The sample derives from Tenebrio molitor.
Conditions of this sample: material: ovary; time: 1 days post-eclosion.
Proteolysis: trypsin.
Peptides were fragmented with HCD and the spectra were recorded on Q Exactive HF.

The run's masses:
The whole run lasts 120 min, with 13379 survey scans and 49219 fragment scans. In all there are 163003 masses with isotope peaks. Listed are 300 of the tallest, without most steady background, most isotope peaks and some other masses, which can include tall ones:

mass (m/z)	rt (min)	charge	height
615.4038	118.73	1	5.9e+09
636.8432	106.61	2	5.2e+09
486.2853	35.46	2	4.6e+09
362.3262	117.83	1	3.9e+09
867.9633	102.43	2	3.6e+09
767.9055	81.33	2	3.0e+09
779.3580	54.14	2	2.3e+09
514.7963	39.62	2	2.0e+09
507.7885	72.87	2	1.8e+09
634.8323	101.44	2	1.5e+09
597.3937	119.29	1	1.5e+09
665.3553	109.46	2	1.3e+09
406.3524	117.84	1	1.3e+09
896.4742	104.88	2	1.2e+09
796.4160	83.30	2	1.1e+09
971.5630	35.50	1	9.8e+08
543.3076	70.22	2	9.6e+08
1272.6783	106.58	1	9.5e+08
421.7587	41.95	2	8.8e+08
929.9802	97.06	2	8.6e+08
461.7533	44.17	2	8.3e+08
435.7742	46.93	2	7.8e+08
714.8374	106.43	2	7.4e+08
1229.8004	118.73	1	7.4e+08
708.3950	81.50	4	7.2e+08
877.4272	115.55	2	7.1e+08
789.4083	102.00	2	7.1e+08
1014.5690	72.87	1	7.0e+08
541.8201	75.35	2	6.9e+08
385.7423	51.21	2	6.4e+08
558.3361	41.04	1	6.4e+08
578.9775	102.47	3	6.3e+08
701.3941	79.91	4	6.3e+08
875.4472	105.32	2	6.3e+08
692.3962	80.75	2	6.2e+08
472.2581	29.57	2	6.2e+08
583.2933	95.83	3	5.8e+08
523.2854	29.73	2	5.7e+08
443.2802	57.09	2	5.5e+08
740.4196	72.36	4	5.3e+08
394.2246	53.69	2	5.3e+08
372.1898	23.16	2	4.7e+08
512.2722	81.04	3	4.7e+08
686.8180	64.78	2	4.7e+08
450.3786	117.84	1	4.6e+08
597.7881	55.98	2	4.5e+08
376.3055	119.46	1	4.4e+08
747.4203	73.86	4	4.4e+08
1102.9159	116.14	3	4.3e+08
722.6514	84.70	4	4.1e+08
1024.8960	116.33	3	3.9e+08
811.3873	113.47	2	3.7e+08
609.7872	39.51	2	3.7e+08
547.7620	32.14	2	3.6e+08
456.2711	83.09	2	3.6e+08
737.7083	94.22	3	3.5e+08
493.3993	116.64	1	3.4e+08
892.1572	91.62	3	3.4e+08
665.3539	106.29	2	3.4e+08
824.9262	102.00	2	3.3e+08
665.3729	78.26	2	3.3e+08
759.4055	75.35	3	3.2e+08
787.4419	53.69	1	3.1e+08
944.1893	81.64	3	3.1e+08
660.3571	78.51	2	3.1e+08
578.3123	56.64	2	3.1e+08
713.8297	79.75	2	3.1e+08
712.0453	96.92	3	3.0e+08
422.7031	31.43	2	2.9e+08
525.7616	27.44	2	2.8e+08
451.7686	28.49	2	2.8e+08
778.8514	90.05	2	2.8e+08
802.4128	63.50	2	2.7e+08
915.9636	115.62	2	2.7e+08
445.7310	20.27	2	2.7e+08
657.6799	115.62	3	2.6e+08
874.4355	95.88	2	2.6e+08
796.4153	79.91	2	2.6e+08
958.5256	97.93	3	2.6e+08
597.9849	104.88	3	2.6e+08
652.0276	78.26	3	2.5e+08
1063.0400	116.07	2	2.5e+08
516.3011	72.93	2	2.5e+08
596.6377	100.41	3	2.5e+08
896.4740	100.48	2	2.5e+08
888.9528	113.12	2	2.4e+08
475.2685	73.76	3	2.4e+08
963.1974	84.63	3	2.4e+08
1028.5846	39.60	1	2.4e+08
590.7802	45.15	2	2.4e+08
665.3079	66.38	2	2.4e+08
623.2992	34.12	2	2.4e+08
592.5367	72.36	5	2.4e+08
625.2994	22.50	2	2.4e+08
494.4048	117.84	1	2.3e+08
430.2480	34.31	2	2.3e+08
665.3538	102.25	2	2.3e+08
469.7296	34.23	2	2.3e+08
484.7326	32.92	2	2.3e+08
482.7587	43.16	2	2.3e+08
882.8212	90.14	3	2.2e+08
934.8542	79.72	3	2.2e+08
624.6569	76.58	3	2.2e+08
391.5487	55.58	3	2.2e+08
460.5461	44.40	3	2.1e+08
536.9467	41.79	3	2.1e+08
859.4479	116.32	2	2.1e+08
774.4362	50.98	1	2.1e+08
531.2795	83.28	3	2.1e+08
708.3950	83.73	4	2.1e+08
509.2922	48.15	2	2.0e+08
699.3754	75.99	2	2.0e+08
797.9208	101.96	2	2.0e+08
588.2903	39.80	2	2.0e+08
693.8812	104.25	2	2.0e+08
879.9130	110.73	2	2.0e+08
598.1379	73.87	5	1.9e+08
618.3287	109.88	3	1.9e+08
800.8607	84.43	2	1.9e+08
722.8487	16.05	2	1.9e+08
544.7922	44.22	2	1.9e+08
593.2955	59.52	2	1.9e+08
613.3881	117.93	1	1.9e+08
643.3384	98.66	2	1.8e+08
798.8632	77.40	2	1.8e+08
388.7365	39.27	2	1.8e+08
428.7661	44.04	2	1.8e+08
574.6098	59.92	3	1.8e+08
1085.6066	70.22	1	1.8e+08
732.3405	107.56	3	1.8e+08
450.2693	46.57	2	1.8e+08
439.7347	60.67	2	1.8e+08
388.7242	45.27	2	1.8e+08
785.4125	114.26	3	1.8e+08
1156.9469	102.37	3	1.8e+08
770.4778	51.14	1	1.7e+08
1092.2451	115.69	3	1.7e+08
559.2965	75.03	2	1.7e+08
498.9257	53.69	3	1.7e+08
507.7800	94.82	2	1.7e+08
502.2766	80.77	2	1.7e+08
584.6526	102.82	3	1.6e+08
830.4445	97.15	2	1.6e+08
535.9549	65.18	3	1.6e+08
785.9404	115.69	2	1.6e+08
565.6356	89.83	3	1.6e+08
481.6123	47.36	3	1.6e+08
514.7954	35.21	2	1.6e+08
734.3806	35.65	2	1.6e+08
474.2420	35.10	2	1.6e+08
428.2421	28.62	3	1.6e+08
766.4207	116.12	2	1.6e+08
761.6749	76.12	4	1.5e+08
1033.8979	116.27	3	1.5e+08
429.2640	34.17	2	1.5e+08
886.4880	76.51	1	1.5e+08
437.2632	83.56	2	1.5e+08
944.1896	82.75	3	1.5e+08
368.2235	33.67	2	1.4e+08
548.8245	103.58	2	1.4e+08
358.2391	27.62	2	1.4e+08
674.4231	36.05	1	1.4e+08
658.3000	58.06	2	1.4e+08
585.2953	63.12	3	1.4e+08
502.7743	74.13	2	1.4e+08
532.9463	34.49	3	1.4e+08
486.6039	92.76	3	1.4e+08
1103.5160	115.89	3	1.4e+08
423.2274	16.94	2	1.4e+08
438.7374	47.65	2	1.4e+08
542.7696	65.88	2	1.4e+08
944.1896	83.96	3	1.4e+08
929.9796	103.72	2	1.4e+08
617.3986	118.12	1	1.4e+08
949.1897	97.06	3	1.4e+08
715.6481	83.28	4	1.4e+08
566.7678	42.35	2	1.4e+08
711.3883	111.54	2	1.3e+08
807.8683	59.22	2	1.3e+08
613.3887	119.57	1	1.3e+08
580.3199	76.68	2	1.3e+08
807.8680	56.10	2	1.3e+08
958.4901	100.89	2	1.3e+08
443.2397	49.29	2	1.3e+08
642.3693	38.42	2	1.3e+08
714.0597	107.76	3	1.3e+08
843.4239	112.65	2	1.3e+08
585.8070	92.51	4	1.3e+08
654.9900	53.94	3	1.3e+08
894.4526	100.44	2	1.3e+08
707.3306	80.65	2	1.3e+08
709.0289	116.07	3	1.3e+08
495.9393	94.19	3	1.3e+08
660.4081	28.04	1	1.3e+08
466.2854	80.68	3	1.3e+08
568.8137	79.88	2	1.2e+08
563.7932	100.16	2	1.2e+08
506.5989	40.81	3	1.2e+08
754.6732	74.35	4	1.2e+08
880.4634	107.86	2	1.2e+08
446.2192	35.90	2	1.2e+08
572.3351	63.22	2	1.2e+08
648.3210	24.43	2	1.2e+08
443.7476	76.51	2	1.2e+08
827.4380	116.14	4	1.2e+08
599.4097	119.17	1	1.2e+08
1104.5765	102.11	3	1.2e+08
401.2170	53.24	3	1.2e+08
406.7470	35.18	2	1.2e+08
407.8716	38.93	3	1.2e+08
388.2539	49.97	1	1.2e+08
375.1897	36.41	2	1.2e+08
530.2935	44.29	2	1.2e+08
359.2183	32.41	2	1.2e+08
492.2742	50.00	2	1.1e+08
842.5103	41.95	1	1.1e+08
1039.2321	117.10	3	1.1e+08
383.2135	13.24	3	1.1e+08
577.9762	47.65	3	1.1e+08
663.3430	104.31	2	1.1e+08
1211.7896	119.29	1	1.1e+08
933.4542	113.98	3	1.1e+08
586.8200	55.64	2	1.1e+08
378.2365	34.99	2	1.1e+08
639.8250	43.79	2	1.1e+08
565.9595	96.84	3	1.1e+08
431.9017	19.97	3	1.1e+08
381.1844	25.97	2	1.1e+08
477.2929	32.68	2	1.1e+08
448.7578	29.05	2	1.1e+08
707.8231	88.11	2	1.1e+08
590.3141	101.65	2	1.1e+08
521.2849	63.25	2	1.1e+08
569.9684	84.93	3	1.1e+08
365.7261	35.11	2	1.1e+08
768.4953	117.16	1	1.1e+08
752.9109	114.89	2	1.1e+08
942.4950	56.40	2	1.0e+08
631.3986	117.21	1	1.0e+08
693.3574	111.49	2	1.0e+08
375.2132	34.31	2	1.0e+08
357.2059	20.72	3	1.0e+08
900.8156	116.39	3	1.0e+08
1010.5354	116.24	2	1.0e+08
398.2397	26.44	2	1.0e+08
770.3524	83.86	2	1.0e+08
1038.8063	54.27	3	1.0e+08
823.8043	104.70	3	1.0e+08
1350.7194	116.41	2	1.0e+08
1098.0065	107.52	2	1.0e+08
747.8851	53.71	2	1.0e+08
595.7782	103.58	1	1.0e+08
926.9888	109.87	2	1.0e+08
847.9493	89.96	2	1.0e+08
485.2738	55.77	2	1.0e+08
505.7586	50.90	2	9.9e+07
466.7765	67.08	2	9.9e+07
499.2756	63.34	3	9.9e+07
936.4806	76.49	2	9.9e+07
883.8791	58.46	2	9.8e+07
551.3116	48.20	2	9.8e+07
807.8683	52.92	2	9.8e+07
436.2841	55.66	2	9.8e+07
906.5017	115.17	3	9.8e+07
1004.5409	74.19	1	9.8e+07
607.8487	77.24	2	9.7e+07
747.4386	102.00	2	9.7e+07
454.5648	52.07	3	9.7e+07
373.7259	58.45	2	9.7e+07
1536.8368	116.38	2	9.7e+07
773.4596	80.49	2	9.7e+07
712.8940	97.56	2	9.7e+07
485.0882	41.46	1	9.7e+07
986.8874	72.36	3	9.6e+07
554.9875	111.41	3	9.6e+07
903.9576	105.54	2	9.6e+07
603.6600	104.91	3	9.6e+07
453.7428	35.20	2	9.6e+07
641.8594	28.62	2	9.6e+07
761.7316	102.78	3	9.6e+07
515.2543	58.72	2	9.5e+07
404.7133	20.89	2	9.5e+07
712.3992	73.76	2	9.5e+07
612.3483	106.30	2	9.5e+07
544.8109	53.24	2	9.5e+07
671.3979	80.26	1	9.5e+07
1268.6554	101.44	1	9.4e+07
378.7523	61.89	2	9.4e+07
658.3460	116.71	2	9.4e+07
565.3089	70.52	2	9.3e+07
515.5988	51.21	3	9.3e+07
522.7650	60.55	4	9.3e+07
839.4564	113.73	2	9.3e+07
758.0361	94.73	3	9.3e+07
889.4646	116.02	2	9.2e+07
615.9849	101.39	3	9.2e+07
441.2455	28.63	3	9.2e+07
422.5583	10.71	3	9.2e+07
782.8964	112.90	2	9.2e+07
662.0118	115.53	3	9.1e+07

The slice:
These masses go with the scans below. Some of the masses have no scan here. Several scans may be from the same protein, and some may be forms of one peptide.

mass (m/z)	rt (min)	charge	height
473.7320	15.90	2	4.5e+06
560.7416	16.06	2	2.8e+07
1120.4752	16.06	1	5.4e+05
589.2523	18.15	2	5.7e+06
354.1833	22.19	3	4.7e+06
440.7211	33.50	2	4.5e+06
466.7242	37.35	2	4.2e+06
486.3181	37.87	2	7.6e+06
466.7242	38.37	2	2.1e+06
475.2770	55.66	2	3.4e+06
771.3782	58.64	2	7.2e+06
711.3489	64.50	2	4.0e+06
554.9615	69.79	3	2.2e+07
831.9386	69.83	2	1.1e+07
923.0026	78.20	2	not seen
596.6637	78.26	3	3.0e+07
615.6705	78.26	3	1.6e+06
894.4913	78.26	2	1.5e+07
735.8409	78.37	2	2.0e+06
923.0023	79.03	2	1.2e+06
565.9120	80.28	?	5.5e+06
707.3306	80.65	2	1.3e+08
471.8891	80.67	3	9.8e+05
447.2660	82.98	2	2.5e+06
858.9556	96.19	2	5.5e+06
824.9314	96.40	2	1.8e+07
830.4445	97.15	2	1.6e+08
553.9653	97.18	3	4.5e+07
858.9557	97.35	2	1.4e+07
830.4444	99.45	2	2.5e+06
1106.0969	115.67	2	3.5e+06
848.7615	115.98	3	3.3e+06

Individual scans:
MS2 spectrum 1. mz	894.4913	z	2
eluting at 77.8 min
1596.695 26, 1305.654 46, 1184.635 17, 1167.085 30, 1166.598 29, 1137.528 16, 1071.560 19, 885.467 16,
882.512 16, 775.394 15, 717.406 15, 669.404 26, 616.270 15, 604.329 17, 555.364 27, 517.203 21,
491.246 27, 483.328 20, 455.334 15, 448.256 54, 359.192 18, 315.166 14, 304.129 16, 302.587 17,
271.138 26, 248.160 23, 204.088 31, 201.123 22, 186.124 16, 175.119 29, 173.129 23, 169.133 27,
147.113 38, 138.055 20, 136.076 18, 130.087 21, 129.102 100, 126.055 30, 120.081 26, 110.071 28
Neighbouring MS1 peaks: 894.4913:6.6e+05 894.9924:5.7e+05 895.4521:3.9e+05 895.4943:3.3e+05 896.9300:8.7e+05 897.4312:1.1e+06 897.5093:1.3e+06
Fragment annotation:
147.113 y1 +K
248.160 y2 +T
491.246 y4 +DQ
604.329 y5 +I
717.406 y6 +L
1305.654 y12
483.328 b5
1071.560 b11
1184.635 b12 +L
129.102 y1-H2O
130.087 y1-NH3
359.192 y3-NH3
455.334 a5
Top candidate: KAGLISESGDILIDQTK
Conf.: 0.90
Competing matches: -

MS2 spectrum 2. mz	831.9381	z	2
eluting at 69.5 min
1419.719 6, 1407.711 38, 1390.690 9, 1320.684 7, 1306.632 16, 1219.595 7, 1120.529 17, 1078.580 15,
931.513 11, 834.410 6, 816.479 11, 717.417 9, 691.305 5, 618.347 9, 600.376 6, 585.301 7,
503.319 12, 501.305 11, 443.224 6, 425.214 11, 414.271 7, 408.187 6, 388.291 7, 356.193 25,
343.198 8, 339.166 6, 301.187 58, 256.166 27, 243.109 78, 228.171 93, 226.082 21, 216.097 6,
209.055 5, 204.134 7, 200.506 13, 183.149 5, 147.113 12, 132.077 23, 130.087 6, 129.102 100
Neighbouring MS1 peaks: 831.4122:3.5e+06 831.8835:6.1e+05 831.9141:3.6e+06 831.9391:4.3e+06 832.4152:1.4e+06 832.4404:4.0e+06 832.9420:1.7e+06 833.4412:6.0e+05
Fragment annotation:
147.113 y1 +K
388.291 y3 +KI
503.319 y4 +D
618.347 y5 +D
717.417 y6 +V
816.479 y7 +V
931.513 y8 +D
1078.580 y9 +F
1320.684 y11 +NQ
1407.711 y12 +S
256.166 b2 +[+57.0215]-VV
343.198 b3 +S
585.301 b5 +NQ
130.087 y1-NH3
1390.690 y12-NH3
129.102 a1
228.171 a2
243.109 internal-NQ
Top candidate: [+57.0215]-VVSNQFDVVDDKIK
Conf.: 0.70
Competing matches: -

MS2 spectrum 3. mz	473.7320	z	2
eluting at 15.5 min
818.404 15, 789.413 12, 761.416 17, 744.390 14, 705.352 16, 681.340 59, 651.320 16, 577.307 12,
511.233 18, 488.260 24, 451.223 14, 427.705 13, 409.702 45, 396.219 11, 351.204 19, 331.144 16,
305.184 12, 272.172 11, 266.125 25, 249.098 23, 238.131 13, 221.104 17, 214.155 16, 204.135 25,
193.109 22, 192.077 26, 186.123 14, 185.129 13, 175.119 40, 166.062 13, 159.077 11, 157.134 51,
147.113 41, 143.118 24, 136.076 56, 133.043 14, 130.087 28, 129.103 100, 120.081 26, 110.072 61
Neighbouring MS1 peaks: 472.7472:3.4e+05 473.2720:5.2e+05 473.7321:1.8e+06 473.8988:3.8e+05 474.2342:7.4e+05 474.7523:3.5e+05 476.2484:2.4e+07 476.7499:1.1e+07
Fragment annotation:
147.113 y1 +K
204.135 y2 +G
351.204 y3 +F
511.233 y4 +C[+57.0215]
681.340 y6 +GL
818.404 y7 +H
409.702 y7^2
266.125 b2 +[+57.0215]-AH
129.103 y1-H2O
130.087 y1-NH3
186.123 y2-H2O
238.131 a2
331.144 internal-GLC[+57.0215]
110.072 imm. H
120.081 imm. F
133.043 imm. C(cam)
Top candidate: [+57.0215]-AHGLC[+57.0215]FGK
Conf.: 0.80
Competing matches: -

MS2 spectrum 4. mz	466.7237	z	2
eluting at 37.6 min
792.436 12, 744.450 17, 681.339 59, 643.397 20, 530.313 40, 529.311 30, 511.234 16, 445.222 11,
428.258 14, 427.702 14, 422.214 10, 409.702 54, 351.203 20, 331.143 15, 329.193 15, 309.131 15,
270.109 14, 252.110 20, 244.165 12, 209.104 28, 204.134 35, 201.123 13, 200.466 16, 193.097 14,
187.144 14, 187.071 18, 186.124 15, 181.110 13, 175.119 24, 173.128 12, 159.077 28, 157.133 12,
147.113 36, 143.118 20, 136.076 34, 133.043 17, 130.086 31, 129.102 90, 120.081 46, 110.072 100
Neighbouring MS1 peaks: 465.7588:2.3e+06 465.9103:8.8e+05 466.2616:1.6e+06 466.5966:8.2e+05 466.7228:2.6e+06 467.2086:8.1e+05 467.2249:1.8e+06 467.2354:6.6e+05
Fragment annotation:
147.113 y1 +K
204.134 y2 +G
351.203 y3 +F
511.234 y4 +C[+57.0215]
681.339 y6 +GL
409.702 y7^2 +H
252.110 b2 +[+43.0058]-AH
309.131 b3 +G
422.214 b4 +L
129.102 y1-H2O
130.086 y1-NH3
186.124 y2-H2O
331.143 internal-GLC[+57.0215]
110.072 imm. H
120.081 imm. F
133.043 imm. C(cam)
Top candidate: [+43.0058]-AHGLC[+57.0215]FGK
Conf.: 0.90
Competing matches: -

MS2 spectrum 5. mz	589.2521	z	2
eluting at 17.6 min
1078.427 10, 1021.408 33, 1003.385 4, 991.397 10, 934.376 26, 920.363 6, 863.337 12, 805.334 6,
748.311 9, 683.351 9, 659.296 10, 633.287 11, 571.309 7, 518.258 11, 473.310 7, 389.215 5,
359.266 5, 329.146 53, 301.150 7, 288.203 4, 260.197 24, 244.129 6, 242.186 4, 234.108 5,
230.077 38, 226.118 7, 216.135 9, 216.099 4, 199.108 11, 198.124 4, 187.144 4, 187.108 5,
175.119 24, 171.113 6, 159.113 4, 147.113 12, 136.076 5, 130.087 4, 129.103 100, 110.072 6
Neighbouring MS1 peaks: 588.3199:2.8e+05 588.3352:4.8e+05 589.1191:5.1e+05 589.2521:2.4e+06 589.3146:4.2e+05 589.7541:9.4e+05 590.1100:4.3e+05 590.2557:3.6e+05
Fragment annotation:
175.119 y1 +R
389.215 y3 +VD
518.258 y4 +E
633.287 y5 +D
748.311 y6 +D
863.337 y7 +D
934.376 y8 +A
1021.408 y9 +S
244.129 b2 +[+57.0215]-VS
1003.385 b9
226.118 b2-H2O
129.103 a1
216.135 a2
Top candidate: [+57.0215]-VSADDDEVDR
Conf.: 0.75
Competing matches: -

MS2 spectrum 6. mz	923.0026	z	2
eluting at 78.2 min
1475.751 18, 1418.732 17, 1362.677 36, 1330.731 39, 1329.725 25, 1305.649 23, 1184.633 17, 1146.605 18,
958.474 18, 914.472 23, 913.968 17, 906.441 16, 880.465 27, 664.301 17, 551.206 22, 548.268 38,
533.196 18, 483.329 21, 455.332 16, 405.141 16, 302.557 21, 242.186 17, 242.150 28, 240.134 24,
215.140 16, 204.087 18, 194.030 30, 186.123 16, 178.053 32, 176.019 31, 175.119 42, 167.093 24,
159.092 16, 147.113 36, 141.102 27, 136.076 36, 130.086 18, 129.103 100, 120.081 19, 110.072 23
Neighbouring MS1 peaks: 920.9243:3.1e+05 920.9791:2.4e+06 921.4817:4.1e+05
Fragment annotation:
147.113 y1 +K
548.268 y4 +D[+57.0215]QT
1146.605 y10
1362.677 y12 +SE
1475.751 y13 +I
483.329 b5
958.474 b10
1184.633 b12 +IL
129.103 y1-H2O
130.086 y1-NH3
240.134 b3-NH3
455.332 a5
914.472 precursor-NH3^2
242.150 internal-AGL
Top candidate: KAGLISESGDILID[+57.0215]QTK
Conf.: 0.40
Competing matches: -

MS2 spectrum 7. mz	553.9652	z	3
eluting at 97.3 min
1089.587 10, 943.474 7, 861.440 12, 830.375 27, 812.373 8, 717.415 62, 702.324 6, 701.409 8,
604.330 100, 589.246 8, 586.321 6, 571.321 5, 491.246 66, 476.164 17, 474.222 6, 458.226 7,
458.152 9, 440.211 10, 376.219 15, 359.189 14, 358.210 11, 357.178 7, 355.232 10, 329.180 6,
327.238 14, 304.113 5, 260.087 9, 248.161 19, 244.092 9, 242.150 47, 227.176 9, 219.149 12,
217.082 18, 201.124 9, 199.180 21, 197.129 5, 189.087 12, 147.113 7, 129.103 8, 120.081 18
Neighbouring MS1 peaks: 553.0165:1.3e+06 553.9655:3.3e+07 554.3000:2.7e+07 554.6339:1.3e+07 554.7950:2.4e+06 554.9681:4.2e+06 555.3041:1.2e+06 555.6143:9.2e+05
Relative to scan 1, this peptide measures about 128.09 Da lighter. Recurring here: that scan's y1, y2, y4, y5 and y6. Shifted by that mass: scan 1's b5 to 355.232 (b4 here), b11 to 943.474 (b10 here).
Fragment annotation:
147.113 y1 +K
248.161 y2 +T
376.219 y3 +Q
491.246 y4 +D
604.330 y5 +I
717.415 y6 +L
1089.587 y10
242.150 b3 +AGL
355.232 b4 +I
943.474 b10
129.103 y1-H2O
358.210 y3-H2O
359.189 y3-NH3
474.222 y4-NH3
586.321 y5-H2O
812.373 b9-H2O
327.238 a4
189.087 internal-SE-CO
199.180 internal-LI-CO
201.124 internal-IS
217.082 internal-SE
227.176 internal-LI
244.092 internal-DQ
260.087 internal-SGD
304.113 internal-SES
357.178 internal-IDQ
458.226 internal-IDQT
Top candidate: AGLISESGDILIDQTK
Conf.: 0.99
Competing matches: -

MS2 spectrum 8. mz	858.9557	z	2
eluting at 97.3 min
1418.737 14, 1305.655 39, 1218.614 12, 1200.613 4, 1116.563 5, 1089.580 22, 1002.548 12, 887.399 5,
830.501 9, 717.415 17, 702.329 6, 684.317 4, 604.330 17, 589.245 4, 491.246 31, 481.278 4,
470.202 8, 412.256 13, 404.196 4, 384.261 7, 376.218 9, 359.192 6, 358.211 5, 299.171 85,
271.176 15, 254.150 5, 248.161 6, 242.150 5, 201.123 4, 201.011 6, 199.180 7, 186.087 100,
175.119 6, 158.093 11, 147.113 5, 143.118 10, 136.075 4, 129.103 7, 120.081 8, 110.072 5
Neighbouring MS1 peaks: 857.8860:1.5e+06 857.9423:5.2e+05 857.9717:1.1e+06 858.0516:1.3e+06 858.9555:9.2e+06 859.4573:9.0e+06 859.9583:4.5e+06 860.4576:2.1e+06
Against scan 7, the neutral mass is about 57.02 Da heavier. Recurring here: that scan's y1, y2, y3, y4, y5, y6 and y10. Moved by the same mass: scan 7's b3 to 299.171, b4 to 412.256.
Fragment annotation:
147.113 y1 +K
248.161 y2 +T
376.218 y3 +Q
491.246 y4 +D
604.330 y5 +I
717.415 y6 +L
830.501 y7 +I
1002.548 y9 +GD
1089.580 y10 +S
1218.614 y11 +E
1305.655 y12 +S
1418.737 y13 +I
186.087 b2 +[+57.0215]-AG
299.171 b3 +L
412.256 b4 +I
129.103 y1-H2O
358.211 y3-H2O
359.192 y3-NH3
1200.613 y11-H2O
481.278 b5-H2O
158.093 a2
271.176 a3
384.261 a4
201.123 internal-IS
Top candidate: [+57.0215]-AGLISESGDILIDQTK
Conf.: 0.70
Competing matches: -

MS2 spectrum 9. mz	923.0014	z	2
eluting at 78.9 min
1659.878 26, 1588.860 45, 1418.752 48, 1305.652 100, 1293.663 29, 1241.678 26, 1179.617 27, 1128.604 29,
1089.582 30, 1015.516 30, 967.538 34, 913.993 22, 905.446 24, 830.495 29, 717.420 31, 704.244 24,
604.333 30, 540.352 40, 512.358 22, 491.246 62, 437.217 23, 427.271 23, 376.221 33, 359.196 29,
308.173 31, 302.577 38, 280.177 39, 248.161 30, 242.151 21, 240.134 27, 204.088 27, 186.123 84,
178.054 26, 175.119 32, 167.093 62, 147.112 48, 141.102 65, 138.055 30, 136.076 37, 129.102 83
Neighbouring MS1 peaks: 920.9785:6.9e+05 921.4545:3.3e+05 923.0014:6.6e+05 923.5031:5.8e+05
Compared with scan 1, the neutral mass is about 57.02 Da heavier. The peaks in common include scan 1's y1, y2, y4, y5, y6 and y12. Shifted by that mass: scan 1's b5 to 540.352, b11 to 1128.604, b12 to 1241.678.
Fragment annotation:
147.112 y1 +K
248.161 y2 +T
376.221 y3 +Q
491.246 y4 +D
604.333 y5 +I
717.420 y6 +L
830.495 y7 +I
1089.582 y10 +SGD
1305.652 y12 +SE
1418.752 y13 +I
1588.860 y15 +GL
1659.878 y16 +A
186.123 b1 +[+57.0215]-K
427.271 b4 +AGL
540.352 b5 +I
1015.516 b10
1128.604 b11 +I
1241.678 b12 +L
129.102 y1-H2O
359.196 y3-NH3
240.134 b2-NH3
512.358 a5
913.993 precursor-H2O^2
242.151 internal-AGL
Top candidate: [+57.0215]-KAGLISESGDILIDQTK
Conf.: 0.80
Competing matches: K[+57.0215]AGLISESGDILIDQTK [0.10]

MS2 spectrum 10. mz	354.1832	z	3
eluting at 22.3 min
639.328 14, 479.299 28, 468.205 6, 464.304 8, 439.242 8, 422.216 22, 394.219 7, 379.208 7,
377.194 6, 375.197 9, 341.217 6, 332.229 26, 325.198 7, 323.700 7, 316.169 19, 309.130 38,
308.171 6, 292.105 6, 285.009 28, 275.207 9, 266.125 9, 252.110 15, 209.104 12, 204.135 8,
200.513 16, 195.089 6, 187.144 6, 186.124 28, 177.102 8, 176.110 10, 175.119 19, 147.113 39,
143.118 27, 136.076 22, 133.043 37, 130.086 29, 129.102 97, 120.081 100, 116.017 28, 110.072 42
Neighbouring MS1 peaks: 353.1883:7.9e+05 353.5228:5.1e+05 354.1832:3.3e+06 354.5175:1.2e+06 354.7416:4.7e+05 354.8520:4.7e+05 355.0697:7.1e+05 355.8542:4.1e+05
Compared with scan 4, the neutral mass is about 128.09 Da heavier. Recurring here: scan 4's b2, b3, b4 and y1. Moved by the same mass: scan 4's y2 to 332.229 (y3 here), y3 to 479.299 (y4 here), y4 to 639.328 (y5 here).
Fragment annotation:
147.113 y1 +K
275.207 y2 +K
332.229 y3 +G
479.299 y4 +F
639.328 y5 +C[+57.0215]
316.169 y8^3 +HGL
252.110 b2 +[+43.0058]-AH
309.130 b3 +G
422.216 b4 +L
129.102 y1-H2O
130.086 y1-NH3
394.219 a4
186.124 internal-GK
195.089 internal-HG
308.171 internal-HGL
468.205 internal-HGLC[+57.0215]
110.072 imm. H
120.081 imm. F
133.043 imm. C(cam)
Top candidate: [+43.0058]-AHGLC[+57.0215]FGKK
Conf.: 0.90
Competing matches: -

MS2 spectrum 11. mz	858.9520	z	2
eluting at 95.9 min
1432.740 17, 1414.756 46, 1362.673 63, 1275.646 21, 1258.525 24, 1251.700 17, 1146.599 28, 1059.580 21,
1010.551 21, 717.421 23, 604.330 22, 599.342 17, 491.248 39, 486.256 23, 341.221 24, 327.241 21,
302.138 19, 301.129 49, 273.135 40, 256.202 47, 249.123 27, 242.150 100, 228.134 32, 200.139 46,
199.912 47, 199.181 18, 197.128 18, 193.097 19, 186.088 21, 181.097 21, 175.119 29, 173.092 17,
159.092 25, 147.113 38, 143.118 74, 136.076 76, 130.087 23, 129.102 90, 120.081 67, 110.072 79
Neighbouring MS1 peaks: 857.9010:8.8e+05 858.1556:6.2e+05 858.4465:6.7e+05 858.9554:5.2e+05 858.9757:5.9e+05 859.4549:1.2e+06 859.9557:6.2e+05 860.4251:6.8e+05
Compared with scan 7, the neutral mass is about 57.02 Da heavier. Recurring here: scan 7's b3, y1, y4 and y5. Moved by the same mass: that scan's y10 to 1146.599.
Fragment annotation:
147.113 y1 +K
491.248 y4 +DQT
604.330 y5 +I
1146.599 y10
1275.646 y11 +E
1362.673 y12 +S
242.150 b3 +AGL
129.102 y1-H2O
130.087 y1-NH3
Top candidate: AGLISESGD[+57.0215]ILIDQTK
Conf.: 0.70
Competing matches: -

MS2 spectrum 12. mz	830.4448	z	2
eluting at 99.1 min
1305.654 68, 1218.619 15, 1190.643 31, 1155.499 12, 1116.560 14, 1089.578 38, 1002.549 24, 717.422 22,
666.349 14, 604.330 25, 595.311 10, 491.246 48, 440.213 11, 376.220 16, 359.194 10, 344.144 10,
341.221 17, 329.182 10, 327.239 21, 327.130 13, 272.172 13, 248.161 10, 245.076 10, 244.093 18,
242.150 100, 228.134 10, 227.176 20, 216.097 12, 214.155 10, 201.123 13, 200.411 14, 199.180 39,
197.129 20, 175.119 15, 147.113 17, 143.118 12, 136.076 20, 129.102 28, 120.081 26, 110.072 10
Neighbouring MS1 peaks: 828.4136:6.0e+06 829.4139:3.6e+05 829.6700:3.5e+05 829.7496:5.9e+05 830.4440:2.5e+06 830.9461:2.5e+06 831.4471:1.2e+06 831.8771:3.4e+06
Same neutral mass as scan 7, at another charge, but 2 min later. Shared peaks include that scan's b3, y1, y2, y3, y4, y5 and y10.
Fragment annotation:
147.113 y1 +K
248.161 y2 +T
376.220 y3 +Q
491.246 y4 +D
604.330 y5 +I
1002.549 y9
1089.578 y10 +S
1218.619 y11 +E
1305.654 y12 +S
242.150 b3 +AGL
129.102 y1-H2O
359.194 y3-NH3
214.155 a3
199.180 internal-LI-CO
201.123 internal-IS
216.097 internal-DQ-CO
227.176 internal-LI
244.093 internal-DQ
Top candidate: AGLISESGDILIDQTK
Conf.: 0.99
Competing matches: -

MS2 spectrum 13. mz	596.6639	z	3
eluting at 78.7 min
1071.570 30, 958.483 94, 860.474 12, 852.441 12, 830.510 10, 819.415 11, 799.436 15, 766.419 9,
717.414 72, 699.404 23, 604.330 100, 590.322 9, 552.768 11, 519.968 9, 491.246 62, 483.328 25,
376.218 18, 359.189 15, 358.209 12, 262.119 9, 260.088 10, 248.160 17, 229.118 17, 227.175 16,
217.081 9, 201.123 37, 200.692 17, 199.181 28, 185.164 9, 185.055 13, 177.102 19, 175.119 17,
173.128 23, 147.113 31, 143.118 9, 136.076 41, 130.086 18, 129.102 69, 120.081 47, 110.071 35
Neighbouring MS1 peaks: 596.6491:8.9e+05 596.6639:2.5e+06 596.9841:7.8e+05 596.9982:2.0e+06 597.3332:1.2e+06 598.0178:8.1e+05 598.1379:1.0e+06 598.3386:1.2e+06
The same neutral mass as scan 1, at another charge. The peaks in common include that scan's b5, b11, y1, y2, y4, y5 and y6.
Fragment annotation:
147.113 y1 +K
248.160 y2 +T
376.218 y3 +Q
491.246 y4 +D
604.330 y5 +I
717.414 y6 +L
766.419 y14^2
483.328 b5
699.404 b7 +SE
958.483 b10 +SGD
1071.570 b11 +I
129.102 y1-H2O
130.086 y1-NH3
358.209 y3-H2O
359.189 y3-NH3
120.081 b3-H2O^2
173.128 internal-IS-CO
199.181 internal-LI-CO
201.123 internal-IS
217.081 internal-SE
227.175 internal-LI
229.118 internal-DI
260.088 internal-SGD
Top candidate: KAGLISESGDILIDQTK
Conf.: 0.99
Competing matches: -

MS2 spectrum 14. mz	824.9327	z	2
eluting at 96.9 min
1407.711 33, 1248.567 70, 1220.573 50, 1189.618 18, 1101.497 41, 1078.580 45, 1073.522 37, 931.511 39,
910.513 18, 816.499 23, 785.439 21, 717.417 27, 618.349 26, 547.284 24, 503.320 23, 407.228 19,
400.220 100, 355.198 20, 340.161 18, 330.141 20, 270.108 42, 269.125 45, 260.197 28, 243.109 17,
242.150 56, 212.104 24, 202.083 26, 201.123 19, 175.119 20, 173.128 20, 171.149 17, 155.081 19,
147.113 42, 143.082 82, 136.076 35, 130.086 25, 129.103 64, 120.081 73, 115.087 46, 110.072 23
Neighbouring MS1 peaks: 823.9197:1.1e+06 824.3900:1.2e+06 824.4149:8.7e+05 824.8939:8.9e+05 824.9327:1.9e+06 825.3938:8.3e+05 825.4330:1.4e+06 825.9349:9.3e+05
Fragment annotation:
147.113 y1 +K
260.197 y2 +I
503.320 y4 +DK
618.349 y5 +D
717.417 y6 +V
931.511 y8 +DV
1078.580 y9 +F
1407.711 y12 +SNQ
143.082 b1 +[+43.0058]-V
242.150 b2 +V
129.103 y1-H2O
130.086 y1-NH3
1189.618 y10-NH3
115.087 a1
202.083 internal-SN
243.109 internal-NQ
330.141 internal-SNQ
120.081 imm. F
Top candidate: [+43.0058]-VVSNQFDVVDDKIK
Conf.: 0.90
Competing matches: -

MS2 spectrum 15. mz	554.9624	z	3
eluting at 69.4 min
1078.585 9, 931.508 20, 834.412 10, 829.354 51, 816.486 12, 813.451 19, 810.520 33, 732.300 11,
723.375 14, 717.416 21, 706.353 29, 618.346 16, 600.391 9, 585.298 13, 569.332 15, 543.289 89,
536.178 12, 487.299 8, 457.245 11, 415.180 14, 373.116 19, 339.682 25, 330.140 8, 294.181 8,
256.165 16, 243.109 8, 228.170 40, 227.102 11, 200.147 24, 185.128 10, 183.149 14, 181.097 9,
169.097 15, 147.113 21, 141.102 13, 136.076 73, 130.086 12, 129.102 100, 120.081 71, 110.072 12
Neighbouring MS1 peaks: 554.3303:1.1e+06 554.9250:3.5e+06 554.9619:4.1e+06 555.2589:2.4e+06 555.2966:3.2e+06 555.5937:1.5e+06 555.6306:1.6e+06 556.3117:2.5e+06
Compared with scan 14, the neutral mass is about 14.01 Da heavier. The peaks in common include that scan's y1, y5, y6, y8 and y9. Shifted by that mass: scan 14's b2 to 256.165.
Fragment annotation:
147.113 y1 +K
618.346 y5
717.416 y6 +V
816.486 y7 +V
931.508 y8 +D
1078.585 y9 +F
256.165 b2 +[+57.0215]-VV
457.245 b4 +SN
585.298 b5 +Q
130.086 y1-NH3
129.102 a1
228.170 a2
330.140 internal-SNQ
120.081 imm. F
Top candidate: [+57.0215]-VVSNQFDVVDDKIK
Conf.: 0.70
Competing matches: -

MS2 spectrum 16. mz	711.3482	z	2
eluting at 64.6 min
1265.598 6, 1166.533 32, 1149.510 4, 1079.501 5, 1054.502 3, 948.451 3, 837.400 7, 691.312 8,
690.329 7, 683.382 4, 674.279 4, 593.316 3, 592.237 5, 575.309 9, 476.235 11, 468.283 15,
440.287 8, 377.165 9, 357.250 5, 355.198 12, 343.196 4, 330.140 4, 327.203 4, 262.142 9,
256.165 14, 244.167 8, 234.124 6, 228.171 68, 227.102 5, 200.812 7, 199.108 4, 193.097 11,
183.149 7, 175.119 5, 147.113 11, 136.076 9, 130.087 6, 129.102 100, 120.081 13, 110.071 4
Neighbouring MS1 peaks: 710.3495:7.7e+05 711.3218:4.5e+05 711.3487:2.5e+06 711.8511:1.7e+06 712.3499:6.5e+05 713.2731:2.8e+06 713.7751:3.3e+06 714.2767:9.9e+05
Fragment annotation:
147.113 y1 +K
262.142 y2 +D
377.165 y3 +D
476.235 y4 +V
575.309 y5 +V
690.329 y6 +D
837.400 y7 +F
1079.501 y9 +NQ
1166.533 y10 +S
1265.598 y11 +V
256.165 b2 +[+57.0215]-VV
343.196 b3 +S
130.087 y1-NH3
1149.510 y10-NH3
129.102 a1
228.171 a2
330.140 internal-SNQ
120.081 imm. F
Top candidate: [+57.0215]-VVSNQFDVVDDK
Conf.: 0.85
Competing matches: -

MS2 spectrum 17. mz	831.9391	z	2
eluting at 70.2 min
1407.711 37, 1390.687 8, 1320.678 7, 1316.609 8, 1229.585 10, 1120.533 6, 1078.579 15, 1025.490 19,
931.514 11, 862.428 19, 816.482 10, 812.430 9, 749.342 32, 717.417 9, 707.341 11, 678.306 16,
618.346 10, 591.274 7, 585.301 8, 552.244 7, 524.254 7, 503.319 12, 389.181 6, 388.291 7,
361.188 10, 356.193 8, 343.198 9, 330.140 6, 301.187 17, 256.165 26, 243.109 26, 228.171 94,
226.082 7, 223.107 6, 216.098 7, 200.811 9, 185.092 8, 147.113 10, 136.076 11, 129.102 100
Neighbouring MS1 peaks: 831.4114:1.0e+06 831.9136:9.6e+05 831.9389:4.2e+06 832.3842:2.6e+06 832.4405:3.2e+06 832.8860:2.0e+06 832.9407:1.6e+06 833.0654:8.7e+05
Compared with scan 14, the neutral mass is about 14.01 Da heavier. Shared peaks include scan 14's y1, y4, y5, y6, y8, y9 and y12. Shifted by that mass: that scan's b2 to 256.165.
Fragment annotation:
147.113 y1 +K
388.291 y3 +KI
503.319 y4 +D
618.346 y5 +D
717.417 y6 +V
816.482 y7 +V
931.514 y8 +D
1078.579 y9 +F
1320.678 y11 +NQ
1407.711 y12 +S
256.165 b2 +[+57.0215]-VV
343.198 b3 +S
585.301 b5 +NQ
1390.687 y12-NH3
129.102 a1
228.171 a2
243.109 internal-NQ
330.140 internal-SNQ
Top candidate: [+57.0215]-VVSNQFDVVDDKIK
Conf.: 0.65
Competing matches: -

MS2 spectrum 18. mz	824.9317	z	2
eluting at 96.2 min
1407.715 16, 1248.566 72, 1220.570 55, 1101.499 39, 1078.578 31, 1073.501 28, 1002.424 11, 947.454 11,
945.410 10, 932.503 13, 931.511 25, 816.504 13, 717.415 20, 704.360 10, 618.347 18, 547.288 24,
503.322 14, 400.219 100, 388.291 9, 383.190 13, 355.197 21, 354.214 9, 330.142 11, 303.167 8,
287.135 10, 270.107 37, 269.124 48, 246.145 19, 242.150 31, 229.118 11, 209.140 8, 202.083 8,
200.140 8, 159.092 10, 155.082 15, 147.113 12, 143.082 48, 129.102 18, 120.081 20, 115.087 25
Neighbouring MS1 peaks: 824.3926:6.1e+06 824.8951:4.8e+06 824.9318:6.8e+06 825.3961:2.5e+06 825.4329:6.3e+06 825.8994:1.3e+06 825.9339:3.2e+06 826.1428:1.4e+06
The same precursor as scan 14. Shared peaks include that scan's b2, y1, y4, y5, y6, y8, y9 and y12.
Fragment annotation:
147.113 y1 +K
388.291 y3 +KI
503.322 y4 +D
618.347 y5 +D
717.415 y6 +V
931.511 y8 +DV
1078.578 y9 +F
1407.715 y12 +SNQ
704.360 y12^2
143.082 b1 +[+43.0058]-V
242.150 b2 +V
129.102 y1-H2O
115.087 a1
330.142 internal-SNQ
120.081 imm. F
Top candidate: [+43.0058]-VVSNQFDVVDDKIK
Conf.: 0.85
Competing matches: -

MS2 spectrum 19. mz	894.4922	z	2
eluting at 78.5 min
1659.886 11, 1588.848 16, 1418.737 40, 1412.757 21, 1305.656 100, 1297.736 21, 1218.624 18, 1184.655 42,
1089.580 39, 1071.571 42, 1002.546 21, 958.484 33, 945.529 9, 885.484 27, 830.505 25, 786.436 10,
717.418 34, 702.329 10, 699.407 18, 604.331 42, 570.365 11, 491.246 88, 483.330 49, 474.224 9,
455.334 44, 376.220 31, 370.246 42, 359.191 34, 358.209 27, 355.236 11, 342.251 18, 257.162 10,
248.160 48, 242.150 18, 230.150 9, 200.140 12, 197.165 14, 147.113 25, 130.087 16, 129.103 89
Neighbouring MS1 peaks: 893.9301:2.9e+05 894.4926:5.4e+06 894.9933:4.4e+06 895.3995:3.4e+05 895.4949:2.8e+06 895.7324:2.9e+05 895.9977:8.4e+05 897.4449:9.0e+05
The same neutral mass as scan 13, at another charge and at about the same time. The peaks in common include that scan's b10, b11, y1, y2, y3, y4, y5 and y6.
Fragment annotation:
147.113 y1 +K
248.160 y2 +T
376.220 y3 +Q
491.246 y4 +D
604.331 y5 +I
717.418 y6 +L
830.505 y7 +I
945.529 y8 +D
1002.546 y9 +G
1089.580 y10 +S
1218.624 y11 +E
1305.656 y12 +S
1418.737 y13 +I
1588.848 y15 +GL
1659.886 y16 +A
200.140 b2 +KA
257.162 b3 +G
370.246 b4 +L
483.330 b5 +I
570.365 b6 +S
699.407 b7 +E
786.436 b8 +S
958.484 b10 +GD
1071.571 b11 +I
1184.655 b12 +L
1297.736 b13 +I
1412.757 b14 +D
129.103 y1-H2O
130.087 y1-NH3
230.150 y2-H2O
358.209 y3-H2O
359.191 y3-NH3
474.224 y4-NH3
342.251 a4
455.334 a5
885.484 precursor-H2O^2
242.150 internal-AGL
355.236 internal-AGLI
Top candidate: KAGLISESGDILIDQTK
Conf.: 0.99
Competing matches: -

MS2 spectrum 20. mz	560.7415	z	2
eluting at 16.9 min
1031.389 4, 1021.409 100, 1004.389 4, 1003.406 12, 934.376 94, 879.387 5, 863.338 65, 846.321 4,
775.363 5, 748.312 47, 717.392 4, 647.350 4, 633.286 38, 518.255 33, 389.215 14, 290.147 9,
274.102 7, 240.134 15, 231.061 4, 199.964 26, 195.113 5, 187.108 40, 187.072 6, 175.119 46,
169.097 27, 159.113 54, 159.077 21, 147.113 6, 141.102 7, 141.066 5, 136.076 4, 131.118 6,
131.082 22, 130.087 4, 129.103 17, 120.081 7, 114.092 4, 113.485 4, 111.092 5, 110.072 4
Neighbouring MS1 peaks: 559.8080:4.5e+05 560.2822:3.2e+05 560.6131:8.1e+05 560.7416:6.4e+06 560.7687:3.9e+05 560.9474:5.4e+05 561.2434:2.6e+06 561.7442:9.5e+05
Fragment annotation:
175.119 y1 +R
290.147 y2 +D
389.215 y3 +V
518.255 y4 +E
633.286 y5 +D
748.312 y6 +D
863.338 y7 +D
934.376 y8 +A
1021.409 y9 +S
187.108 b2 +VS
1003.406 y9-H2O
1004.389 y9-NH3
169.097 b2-H2O
240.134 b3-H2O
159.113 a2
131.082 internal-SA-CO
141.066 internal-SA-H2O
159.077 internal-SA
187.072 internal-AD
231.061 internal-DD
274.102 internal-SAD
Top candidate: VSADDDEVDR
Conf.: 0.99
Competing matches: -

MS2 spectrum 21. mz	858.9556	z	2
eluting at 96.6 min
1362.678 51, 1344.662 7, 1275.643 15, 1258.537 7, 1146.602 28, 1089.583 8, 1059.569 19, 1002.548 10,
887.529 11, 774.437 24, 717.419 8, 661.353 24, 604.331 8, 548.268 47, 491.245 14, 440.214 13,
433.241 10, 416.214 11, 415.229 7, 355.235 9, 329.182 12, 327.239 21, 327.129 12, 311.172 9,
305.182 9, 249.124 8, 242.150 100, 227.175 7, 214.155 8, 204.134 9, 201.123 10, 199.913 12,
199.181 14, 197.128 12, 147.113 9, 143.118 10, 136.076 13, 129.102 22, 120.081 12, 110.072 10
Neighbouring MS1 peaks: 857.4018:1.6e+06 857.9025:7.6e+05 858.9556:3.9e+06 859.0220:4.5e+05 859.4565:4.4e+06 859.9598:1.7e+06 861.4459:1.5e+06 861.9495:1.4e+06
Fragment annotation: nothing assigned
Top candidate: no peptide assigned

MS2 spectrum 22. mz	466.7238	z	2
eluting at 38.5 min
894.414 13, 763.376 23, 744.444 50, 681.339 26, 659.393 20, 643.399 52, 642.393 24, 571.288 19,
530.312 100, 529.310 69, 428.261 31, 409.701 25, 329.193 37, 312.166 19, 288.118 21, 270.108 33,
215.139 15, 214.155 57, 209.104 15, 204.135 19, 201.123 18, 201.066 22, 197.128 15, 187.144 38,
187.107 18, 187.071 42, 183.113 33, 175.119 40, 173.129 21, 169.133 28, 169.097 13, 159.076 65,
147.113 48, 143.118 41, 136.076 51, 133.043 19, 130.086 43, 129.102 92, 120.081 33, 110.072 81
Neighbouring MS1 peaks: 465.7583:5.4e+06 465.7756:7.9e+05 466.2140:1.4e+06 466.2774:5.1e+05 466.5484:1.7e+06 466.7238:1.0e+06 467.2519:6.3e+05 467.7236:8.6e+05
Same precursor as scan 4. Shared peaks include that scan's y1, y2, y6 and y7^2.
Fragment annotation:
147.113 y1 +K
204.135 y2 +G
681.339 y6
409.701 y7^2 +H
129.102 y1-H2O
130.086 y1-NH3
187.107 y2-NH3
110.072 imm. H
120.081 imm. F
133.043 imm. C(cam)
Top candidate: [+43.0058]-AHGLC[+57.0215]FGK
Conf.: 0.85
Competing matches: -

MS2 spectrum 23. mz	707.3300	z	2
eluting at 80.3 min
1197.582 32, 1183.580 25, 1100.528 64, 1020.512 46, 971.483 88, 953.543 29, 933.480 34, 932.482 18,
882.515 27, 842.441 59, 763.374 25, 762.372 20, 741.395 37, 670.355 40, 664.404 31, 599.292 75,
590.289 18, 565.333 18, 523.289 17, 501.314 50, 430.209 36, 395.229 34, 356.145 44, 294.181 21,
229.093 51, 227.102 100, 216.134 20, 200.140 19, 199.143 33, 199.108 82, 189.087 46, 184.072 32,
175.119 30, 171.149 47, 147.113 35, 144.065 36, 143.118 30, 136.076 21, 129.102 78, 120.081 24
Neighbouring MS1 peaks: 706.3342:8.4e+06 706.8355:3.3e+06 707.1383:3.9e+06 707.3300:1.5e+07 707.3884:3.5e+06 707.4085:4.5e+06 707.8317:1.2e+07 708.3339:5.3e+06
Fragment annotation:
147.113 y1 +K
294.181 y2 +F
395.229 y3 +T
523.289 y4 +Q
670.355 y5 +F
741.395 y6 +A
842.441 y7 +T
971.483 y8 +E
1100.528 y9 +E
1197.582 y10 +P
599.292 y10^2
129.102 y1-H2O
590.289 y10-H2O^2
189.087 a2
356.145 internal-PEE
120.081 imm. F
Top candidate: DTPEETAFQTFK
Conf.: 0.99
Competing matches: -

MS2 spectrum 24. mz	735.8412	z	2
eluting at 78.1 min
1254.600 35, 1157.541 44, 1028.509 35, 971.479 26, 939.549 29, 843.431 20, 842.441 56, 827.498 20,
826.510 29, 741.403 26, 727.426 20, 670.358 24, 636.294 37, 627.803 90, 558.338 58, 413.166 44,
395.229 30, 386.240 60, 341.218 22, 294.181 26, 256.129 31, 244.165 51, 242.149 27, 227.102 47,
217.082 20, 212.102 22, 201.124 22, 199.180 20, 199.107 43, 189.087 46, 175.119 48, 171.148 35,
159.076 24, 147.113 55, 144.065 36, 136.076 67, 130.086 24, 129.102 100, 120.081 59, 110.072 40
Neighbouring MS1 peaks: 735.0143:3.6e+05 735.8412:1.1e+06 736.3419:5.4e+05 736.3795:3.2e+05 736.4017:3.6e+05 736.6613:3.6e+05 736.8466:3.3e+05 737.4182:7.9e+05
Fragment annotation:
147.113 y1 +K
294.181 y2 +F
395.229 y3 +T
670.358 y5 +FQ
842.441 y7 +TA
1028.509 y8 +E[+57.0215]
1157.541 y9 +E
1254.600 y10 +P
627.803 y10^2
217.082 b2 +DT
129.102 y1-H2O
130.086 y1-NH3
189.087 a2
413.166 internal-PEE[+57.0215]
120.081 imm. F
Top candidate: DTPEE[+57.0215]TAFQTFK
Conf.: 0.40
Competing matches: DTPE[+57.0215]ETAFQTFK [0.35]

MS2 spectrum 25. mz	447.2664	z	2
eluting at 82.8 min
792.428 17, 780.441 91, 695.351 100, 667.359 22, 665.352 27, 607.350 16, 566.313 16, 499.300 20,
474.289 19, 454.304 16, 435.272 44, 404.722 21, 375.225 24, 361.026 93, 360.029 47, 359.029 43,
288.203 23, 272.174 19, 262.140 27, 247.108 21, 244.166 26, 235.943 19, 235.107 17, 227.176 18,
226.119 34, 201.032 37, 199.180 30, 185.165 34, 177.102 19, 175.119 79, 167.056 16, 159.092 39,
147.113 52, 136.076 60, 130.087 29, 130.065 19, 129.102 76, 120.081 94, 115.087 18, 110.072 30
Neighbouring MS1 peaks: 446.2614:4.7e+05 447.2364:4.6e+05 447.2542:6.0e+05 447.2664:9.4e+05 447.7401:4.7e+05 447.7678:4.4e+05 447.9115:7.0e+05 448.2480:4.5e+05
Fragment annotation:
175.119 y1 +R
272.174 y2 +P
566.313 y4 +FF
667.359 y5 +T
780.441 y6 +L
227.176 b2 +LL
199.180 a2
120.081 imm. F
Top candidate: LLTFFPR
Conf.: 0.85
Competing matches: -

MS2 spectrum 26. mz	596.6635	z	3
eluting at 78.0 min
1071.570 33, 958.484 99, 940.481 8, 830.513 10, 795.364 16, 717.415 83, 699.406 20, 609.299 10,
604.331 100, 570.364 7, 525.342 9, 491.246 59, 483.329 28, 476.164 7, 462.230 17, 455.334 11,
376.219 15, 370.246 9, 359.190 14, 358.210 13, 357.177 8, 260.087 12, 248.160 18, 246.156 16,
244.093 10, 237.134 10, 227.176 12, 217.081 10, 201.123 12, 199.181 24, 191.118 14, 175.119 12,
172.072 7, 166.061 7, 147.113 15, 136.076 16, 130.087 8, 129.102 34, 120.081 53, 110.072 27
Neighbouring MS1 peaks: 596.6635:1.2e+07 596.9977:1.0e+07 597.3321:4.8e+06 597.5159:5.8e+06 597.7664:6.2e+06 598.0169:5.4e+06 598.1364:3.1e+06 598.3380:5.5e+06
The same neutral mass as scan 1, in a different charge state and at about the same time. Shared peaks include that scan's b5, b11, y1, y2, y4, y5 and y6.
Fragment annotation:
147.113 y1 +K
248.160 y2 +T
376.219 y3 +Q
491.246 y4 +D
604.331 y5 +I
717.415 y6 +L
370.246 b4
483.329 b5 +I
570.364 b6 +S
699.406 b7 +E
958.484 b10 +SGD
1071.570 b11 +I
129.102 y1-H2O
130.087 y1-NH3
358.210 y3-H2O
359.190 y3-NH3
120.081 b3-H2O^2
940.481 b10-H2O
455.334 a5
199.181 internal-LI-CO
201.123 internal-IS
217.081 internal-SE
227.176 internal-LI
244.093 internal-DQ
260.087 internal-SGD
357.177 internal-IDQ
Top candidate: KAGLISESGDILIDQTK
Conf.: 0.99
Competing matches: -

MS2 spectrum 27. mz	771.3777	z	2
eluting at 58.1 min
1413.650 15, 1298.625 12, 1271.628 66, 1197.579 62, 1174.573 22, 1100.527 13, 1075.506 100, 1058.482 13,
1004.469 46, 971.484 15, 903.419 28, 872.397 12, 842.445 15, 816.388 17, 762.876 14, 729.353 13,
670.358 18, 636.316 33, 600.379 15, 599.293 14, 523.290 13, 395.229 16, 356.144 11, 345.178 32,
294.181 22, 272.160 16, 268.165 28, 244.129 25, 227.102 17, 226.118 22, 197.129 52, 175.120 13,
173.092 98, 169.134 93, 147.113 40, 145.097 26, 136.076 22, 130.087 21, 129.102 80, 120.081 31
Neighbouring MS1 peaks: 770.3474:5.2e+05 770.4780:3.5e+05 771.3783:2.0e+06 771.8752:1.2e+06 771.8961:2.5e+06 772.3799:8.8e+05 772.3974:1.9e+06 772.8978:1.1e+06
Compared with scan 23, this peptide measures about 128.10 Da heavier. Shared peaks include that scan's y3, y4, y5, y7, y8, y9, y10 and y10^2.
Fragment annotation:
147.113 y1 +K
294.181 y2 +F
395.229 y3 +T
523.290 y4 +Q
670.358 y5 +F
842.445 y7 +TA
971.484 y8 +E
1100.527 y9 +E
1197.579 y10 +P
599.293 y10^2
1298.625 y11 +T
1413.650 y12 +D
244.129 b2 +KD
345.178 b3 +T
872.397 b8
129.102 y1-H2O
130.087 y1-NH3
226.118 b2-H2O
227.102 b2-NH3
356.144 internal-PEE
120.081 imm. F
Top candidate: KDTPEETAFQTFK
Conf.: 0.99
Competing matches: -

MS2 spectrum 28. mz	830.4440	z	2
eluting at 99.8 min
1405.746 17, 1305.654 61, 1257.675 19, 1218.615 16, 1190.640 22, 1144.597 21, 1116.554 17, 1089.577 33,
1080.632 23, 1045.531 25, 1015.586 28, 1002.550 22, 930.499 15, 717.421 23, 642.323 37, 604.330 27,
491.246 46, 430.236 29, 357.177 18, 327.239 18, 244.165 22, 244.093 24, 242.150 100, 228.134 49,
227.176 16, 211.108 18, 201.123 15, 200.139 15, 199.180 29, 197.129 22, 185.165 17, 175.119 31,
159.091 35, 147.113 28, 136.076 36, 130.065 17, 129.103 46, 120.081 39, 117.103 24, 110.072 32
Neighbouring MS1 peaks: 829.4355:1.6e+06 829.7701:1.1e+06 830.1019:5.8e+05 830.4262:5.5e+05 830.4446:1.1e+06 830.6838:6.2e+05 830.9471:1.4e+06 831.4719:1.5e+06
The same neutral mass as scan 7, in a different charge state, but 3 min later. Recurring here: scan 7's b3, y1, y4, y5, y6 and y10.
Fragment annotation:
147.113 y1 +K
491.246 y4 +DQT
604.330 y5 +I
717.421 y6 +L
1002.550 y9 +GDI
1089.577 y10 +S
1218.615 y11 +E
1305.654 y12 +S
242.150 b3 +AGL
129.103 y1-H2O
Top candidate: AGLISESGDILIDQTK
Conf.: 0.99
Competing matches: -
Further peaks fit a co-eluting peptide: VQEAALNENLFLVDEQDKVVGR (3+, m/z 829.44): y1 175.119, b2 228.134, b3 357.177, y8 930.499, y9 1045.531, y10 1144.597, y11 1257.675

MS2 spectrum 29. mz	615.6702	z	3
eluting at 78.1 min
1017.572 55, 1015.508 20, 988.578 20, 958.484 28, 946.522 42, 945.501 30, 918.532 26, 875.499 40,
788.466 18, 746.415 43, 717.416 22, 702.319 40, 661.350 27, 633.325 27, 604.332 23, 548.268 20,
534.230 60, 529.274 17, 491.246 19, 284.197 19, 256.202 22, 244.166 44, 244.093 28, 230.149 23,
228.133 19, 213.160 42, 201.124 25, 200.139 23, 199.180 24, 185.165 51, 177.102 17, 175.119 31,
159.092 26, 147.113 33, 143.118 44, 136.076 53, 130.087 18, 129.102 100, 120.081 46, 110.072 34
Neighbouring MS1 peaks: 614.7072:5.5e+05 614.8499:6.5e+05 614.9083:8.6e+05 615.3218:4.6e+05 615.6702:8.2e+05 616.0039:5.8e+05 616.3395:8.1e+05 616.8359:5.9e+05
Fragment annotation:
147.113 y1 +K
491.246 y4 +DQT
604.332 y5 +I
717.416 y6 +L
200.139 b2 +KA
1015.508 b10
129.102 y1-H2O
130.087 y1-NH3
230.149 y2-H2O
120.081 b3-H2O^2
Top candidate: KAGLISE[+57.0215]SGDILIDQTK
Conf.: 0.15
Competing matches: KAGLISESGD[+57.0215]ILIDQTK [0.10]

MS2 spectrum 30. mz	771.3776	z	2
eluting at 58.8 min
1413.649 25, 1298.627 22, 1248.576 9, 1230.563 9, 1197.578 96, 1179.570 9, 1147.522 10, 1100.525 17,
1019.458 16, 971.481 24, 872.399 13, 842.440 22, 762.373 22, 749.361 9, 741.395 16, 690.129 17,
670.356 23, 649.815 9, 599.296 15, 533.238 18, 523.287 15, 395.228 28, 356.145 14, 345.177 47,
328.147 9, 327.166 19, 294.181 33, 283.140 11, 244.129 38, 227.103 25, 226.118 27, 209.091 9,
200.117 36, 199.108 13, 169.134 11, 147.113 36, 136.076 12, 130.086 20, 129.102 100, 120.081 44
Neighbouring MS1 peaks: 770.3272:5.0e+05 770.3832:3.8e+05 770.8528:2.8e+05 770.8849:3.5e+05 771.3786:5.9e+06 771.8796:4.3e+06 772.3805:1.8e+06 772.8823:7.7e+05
Same precursor as scan 27. Recurring here: scan 27's y5, y7, y8, y9, y10, y10^2, y11 and y12.
Fragment annotation:
147.113 y1 +K
294.181 y2 +F
395.228 y3 +T
523.287 y4 +Q
670.356 y5 +F
741.395 y6 +A
842.440 y7 +T
971.481 y8 +E
1100.525 y9 +E
1197.578 y10 +P
599.296 y10^2
1298.627 y11 +T
649.815 y11^2
1413.649 y12 +D
244.129 b2 +KD
345.177 b3 +T
872.399 b8
1147.522 b10 +FQ
1248.576 b11 +T
129.102 y1-H2O
130.086 y1-NH3
1179.570 y10-H2O
226.118 b2-H2O
227.103 b2-NH3
327.166 b3-H2O
328.147 b3-NH3
1230.563 b11-H2O
762.373 precursor-H2O^2
199.108 internal-TP
356.145 internal-PEE
120.081 imm. F
Top candidate: KDTPEETAFQTFK
Conf.: 0.99
Competing matches: -

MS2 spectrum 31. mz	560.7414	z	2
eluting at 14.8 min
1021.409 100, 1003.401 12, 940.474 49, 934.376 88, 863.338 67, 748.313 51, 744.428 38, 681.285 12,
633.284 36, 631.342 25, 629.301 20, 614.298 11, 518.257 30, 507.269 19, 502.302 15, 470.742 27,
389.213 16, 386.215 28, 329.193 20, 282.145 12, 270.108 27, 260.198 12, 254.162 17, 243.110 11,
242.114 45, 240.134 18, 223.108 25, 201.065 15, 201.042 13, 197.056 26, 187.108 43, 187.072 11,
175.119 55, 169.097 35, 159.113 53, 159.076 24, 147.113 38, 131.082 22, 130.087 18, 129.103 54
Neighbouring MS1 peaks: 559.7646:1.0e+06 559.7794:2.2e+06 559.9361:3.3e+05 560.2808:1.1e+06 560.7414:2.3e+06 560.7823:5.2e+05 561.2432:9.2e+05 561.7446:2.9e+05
The same precursor as scan 20, but 2 min earlier. The peaks in common include scan 20's y1, y3, y4, y5, y6, y7, y8 and y9.
Fragment annotation:
175.119 y1 +R
389.213 y3 +VD
518.257 y4 +E
633.284 y5 +D
748.313 y6 +D
863.338 y7 +D
934.376 y8 +A
1021.409 y9 +S
187.108 b2 +VS
1003.401 y9-H2O
169.097 b2-H2O
240.134 b3-H2O
159.113 a2
131.082 internal-SA-CO
159.076 internal-SA
187.072 internal-AD
Top candidate: VSADDDEVDR
Conf.: 0.99
Competing matches: -

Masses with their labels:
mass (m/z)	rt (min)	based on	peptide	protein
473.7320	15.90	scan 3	[+57.0215]-AHGLC[+57.0215]FGK (uncertain)	Uncharacterized protein (A0A8J6LIX2), if the peptide is right
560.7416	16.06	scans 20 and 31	VSADDDEVDR	Uncharacterized protein (A0A8J6LIX2)
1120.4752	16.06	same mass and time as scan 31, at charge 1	VSADDDEVDR	Uncharacterized protein (A0A8J6LIX2)
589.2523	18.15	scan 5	[+57.0215]-VSADDDEVDR (uncertain)	Uncharacterized protein (A0A8J6LIX2), if the peptide is right
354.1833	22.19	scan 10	[+43.0058]-AHGLC[+57.0215]FGKK	Uncharacterized protein (A0A8J6LIX2)
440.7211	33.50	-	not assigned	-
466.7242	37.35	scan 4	[+43.0058]-AHGLC[+57.0215]FGK	Uncharacterized protein (A0A8J6LIX2)
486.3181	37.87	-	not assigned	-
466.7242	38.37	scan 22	[+43.0058]-AHGLC[+57.0215]FGK	Uncharacterized protein (A0A8J6LIX2)
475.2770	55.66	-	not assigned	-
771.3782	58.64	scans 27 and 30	KDTPEETAFQTFK	Uncharacterized protein (A0A8J6LIX2)
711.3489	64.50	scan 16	[+57.0215]-VVSNQFDVVDDK	Uncharacterized protein (A0A8J6LIX2)
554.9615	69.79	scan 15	[+57.0215]-VVSNQFDVVDDKIK (uncertain)	Uncharacterized protein (A0A8J6LIX2), if the peptide is right
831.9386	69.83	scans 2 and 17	[+57.0215]-VVSNQFDVVDDKIK (uncertain)	Uncharacterized protein (A0A8J6LIX2), if the peptide is right
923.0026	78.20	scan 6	KAGLISESGDILID[+57.0215]QTK (only a guess)	Uncharacterized protein (A0A8J6LIX2), if the peptide is right
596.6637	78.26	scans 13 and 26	KAGLISESGDILIDQTK	Uncharacterized protein (A0A8J6LIX2)
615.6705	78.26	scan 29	KAGLISE[+57.0215]SGDILIDQTK (only a guess)	Uncharacterized protein (A0A8J6LIX2), if the peptide is right
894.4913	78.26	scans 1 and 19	KAGLISESGDILIDQTK	Uncharacterized protein (A0A8J6LIX2)
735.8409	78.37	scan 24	DTPEE[+57.0215]TAFQTFK (only a guess)	Uncharacterized protein (A0A8J6LIX2), if the peptide is right
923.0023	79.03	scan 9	[+57.0215]-KAGLISESGDILIDQTK (site uncertain)	Uncharacterized protein (A0A8J6LIX2)
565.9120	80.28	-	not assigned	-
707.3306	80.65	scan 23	DTPEETAFQTFK	Uncharacterized protein (A0A8J6LIX2)
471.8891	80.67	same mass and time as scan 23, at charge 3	DTPEETAFQTFK	Uncharacterized protein (A0A8J6LIX2)
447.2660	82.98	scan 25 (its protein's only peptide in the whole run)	LLTFFPR	Reverse transcriptase domain-containing protein (A0A8J6LHZ7) (rests on one peptide)
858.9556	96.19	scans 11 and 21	AGLISESGD[+57.0215]ILIDQTK (uncertain)	Uncharacterized protein (A0A8J6LIX2), if the peptide is right
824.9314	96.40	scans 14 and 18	[+43.0058]-VVSNQFDVVDDKIK	Uncharacterized protein (A0A8J6LIX2)
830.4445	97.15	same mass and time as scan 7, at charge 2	AGLISESGDILIDQTK	Uncharacterized protein (A0A8J6LIX2)
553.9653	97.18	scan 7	AGLISESGDILIDQTK	Uncharacterized protein (A0A8J6LIX2)
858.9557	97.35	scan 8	[+57.0215]-AGLISESGDILIDQTK (uncertain)	Uncharacterized protein (A0A8J6LIX2), if the peptide is right
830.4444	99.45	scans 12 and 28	AGLISESGDILIDQTK	Uncharacterized protein (A0A8J6LIX2)
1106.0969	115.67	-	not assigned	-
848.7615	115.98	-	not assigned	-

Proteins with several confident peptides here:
- Scans 1, 4, 7, 9, 10, 12, 13, 14, 16, 18, 19, 20, 22, 23, 26, 27, 28, 30 and 31: 9 peptides of Uncharacterized protein (GEV33_007342, A0A8J6LIX2). These scans cover residues 171-209, 215-224 and 233-245 of its 257 residues. Scans 2, 3, 5, 6, 8, 11, 15, 17, 24 and 29 may belong here too.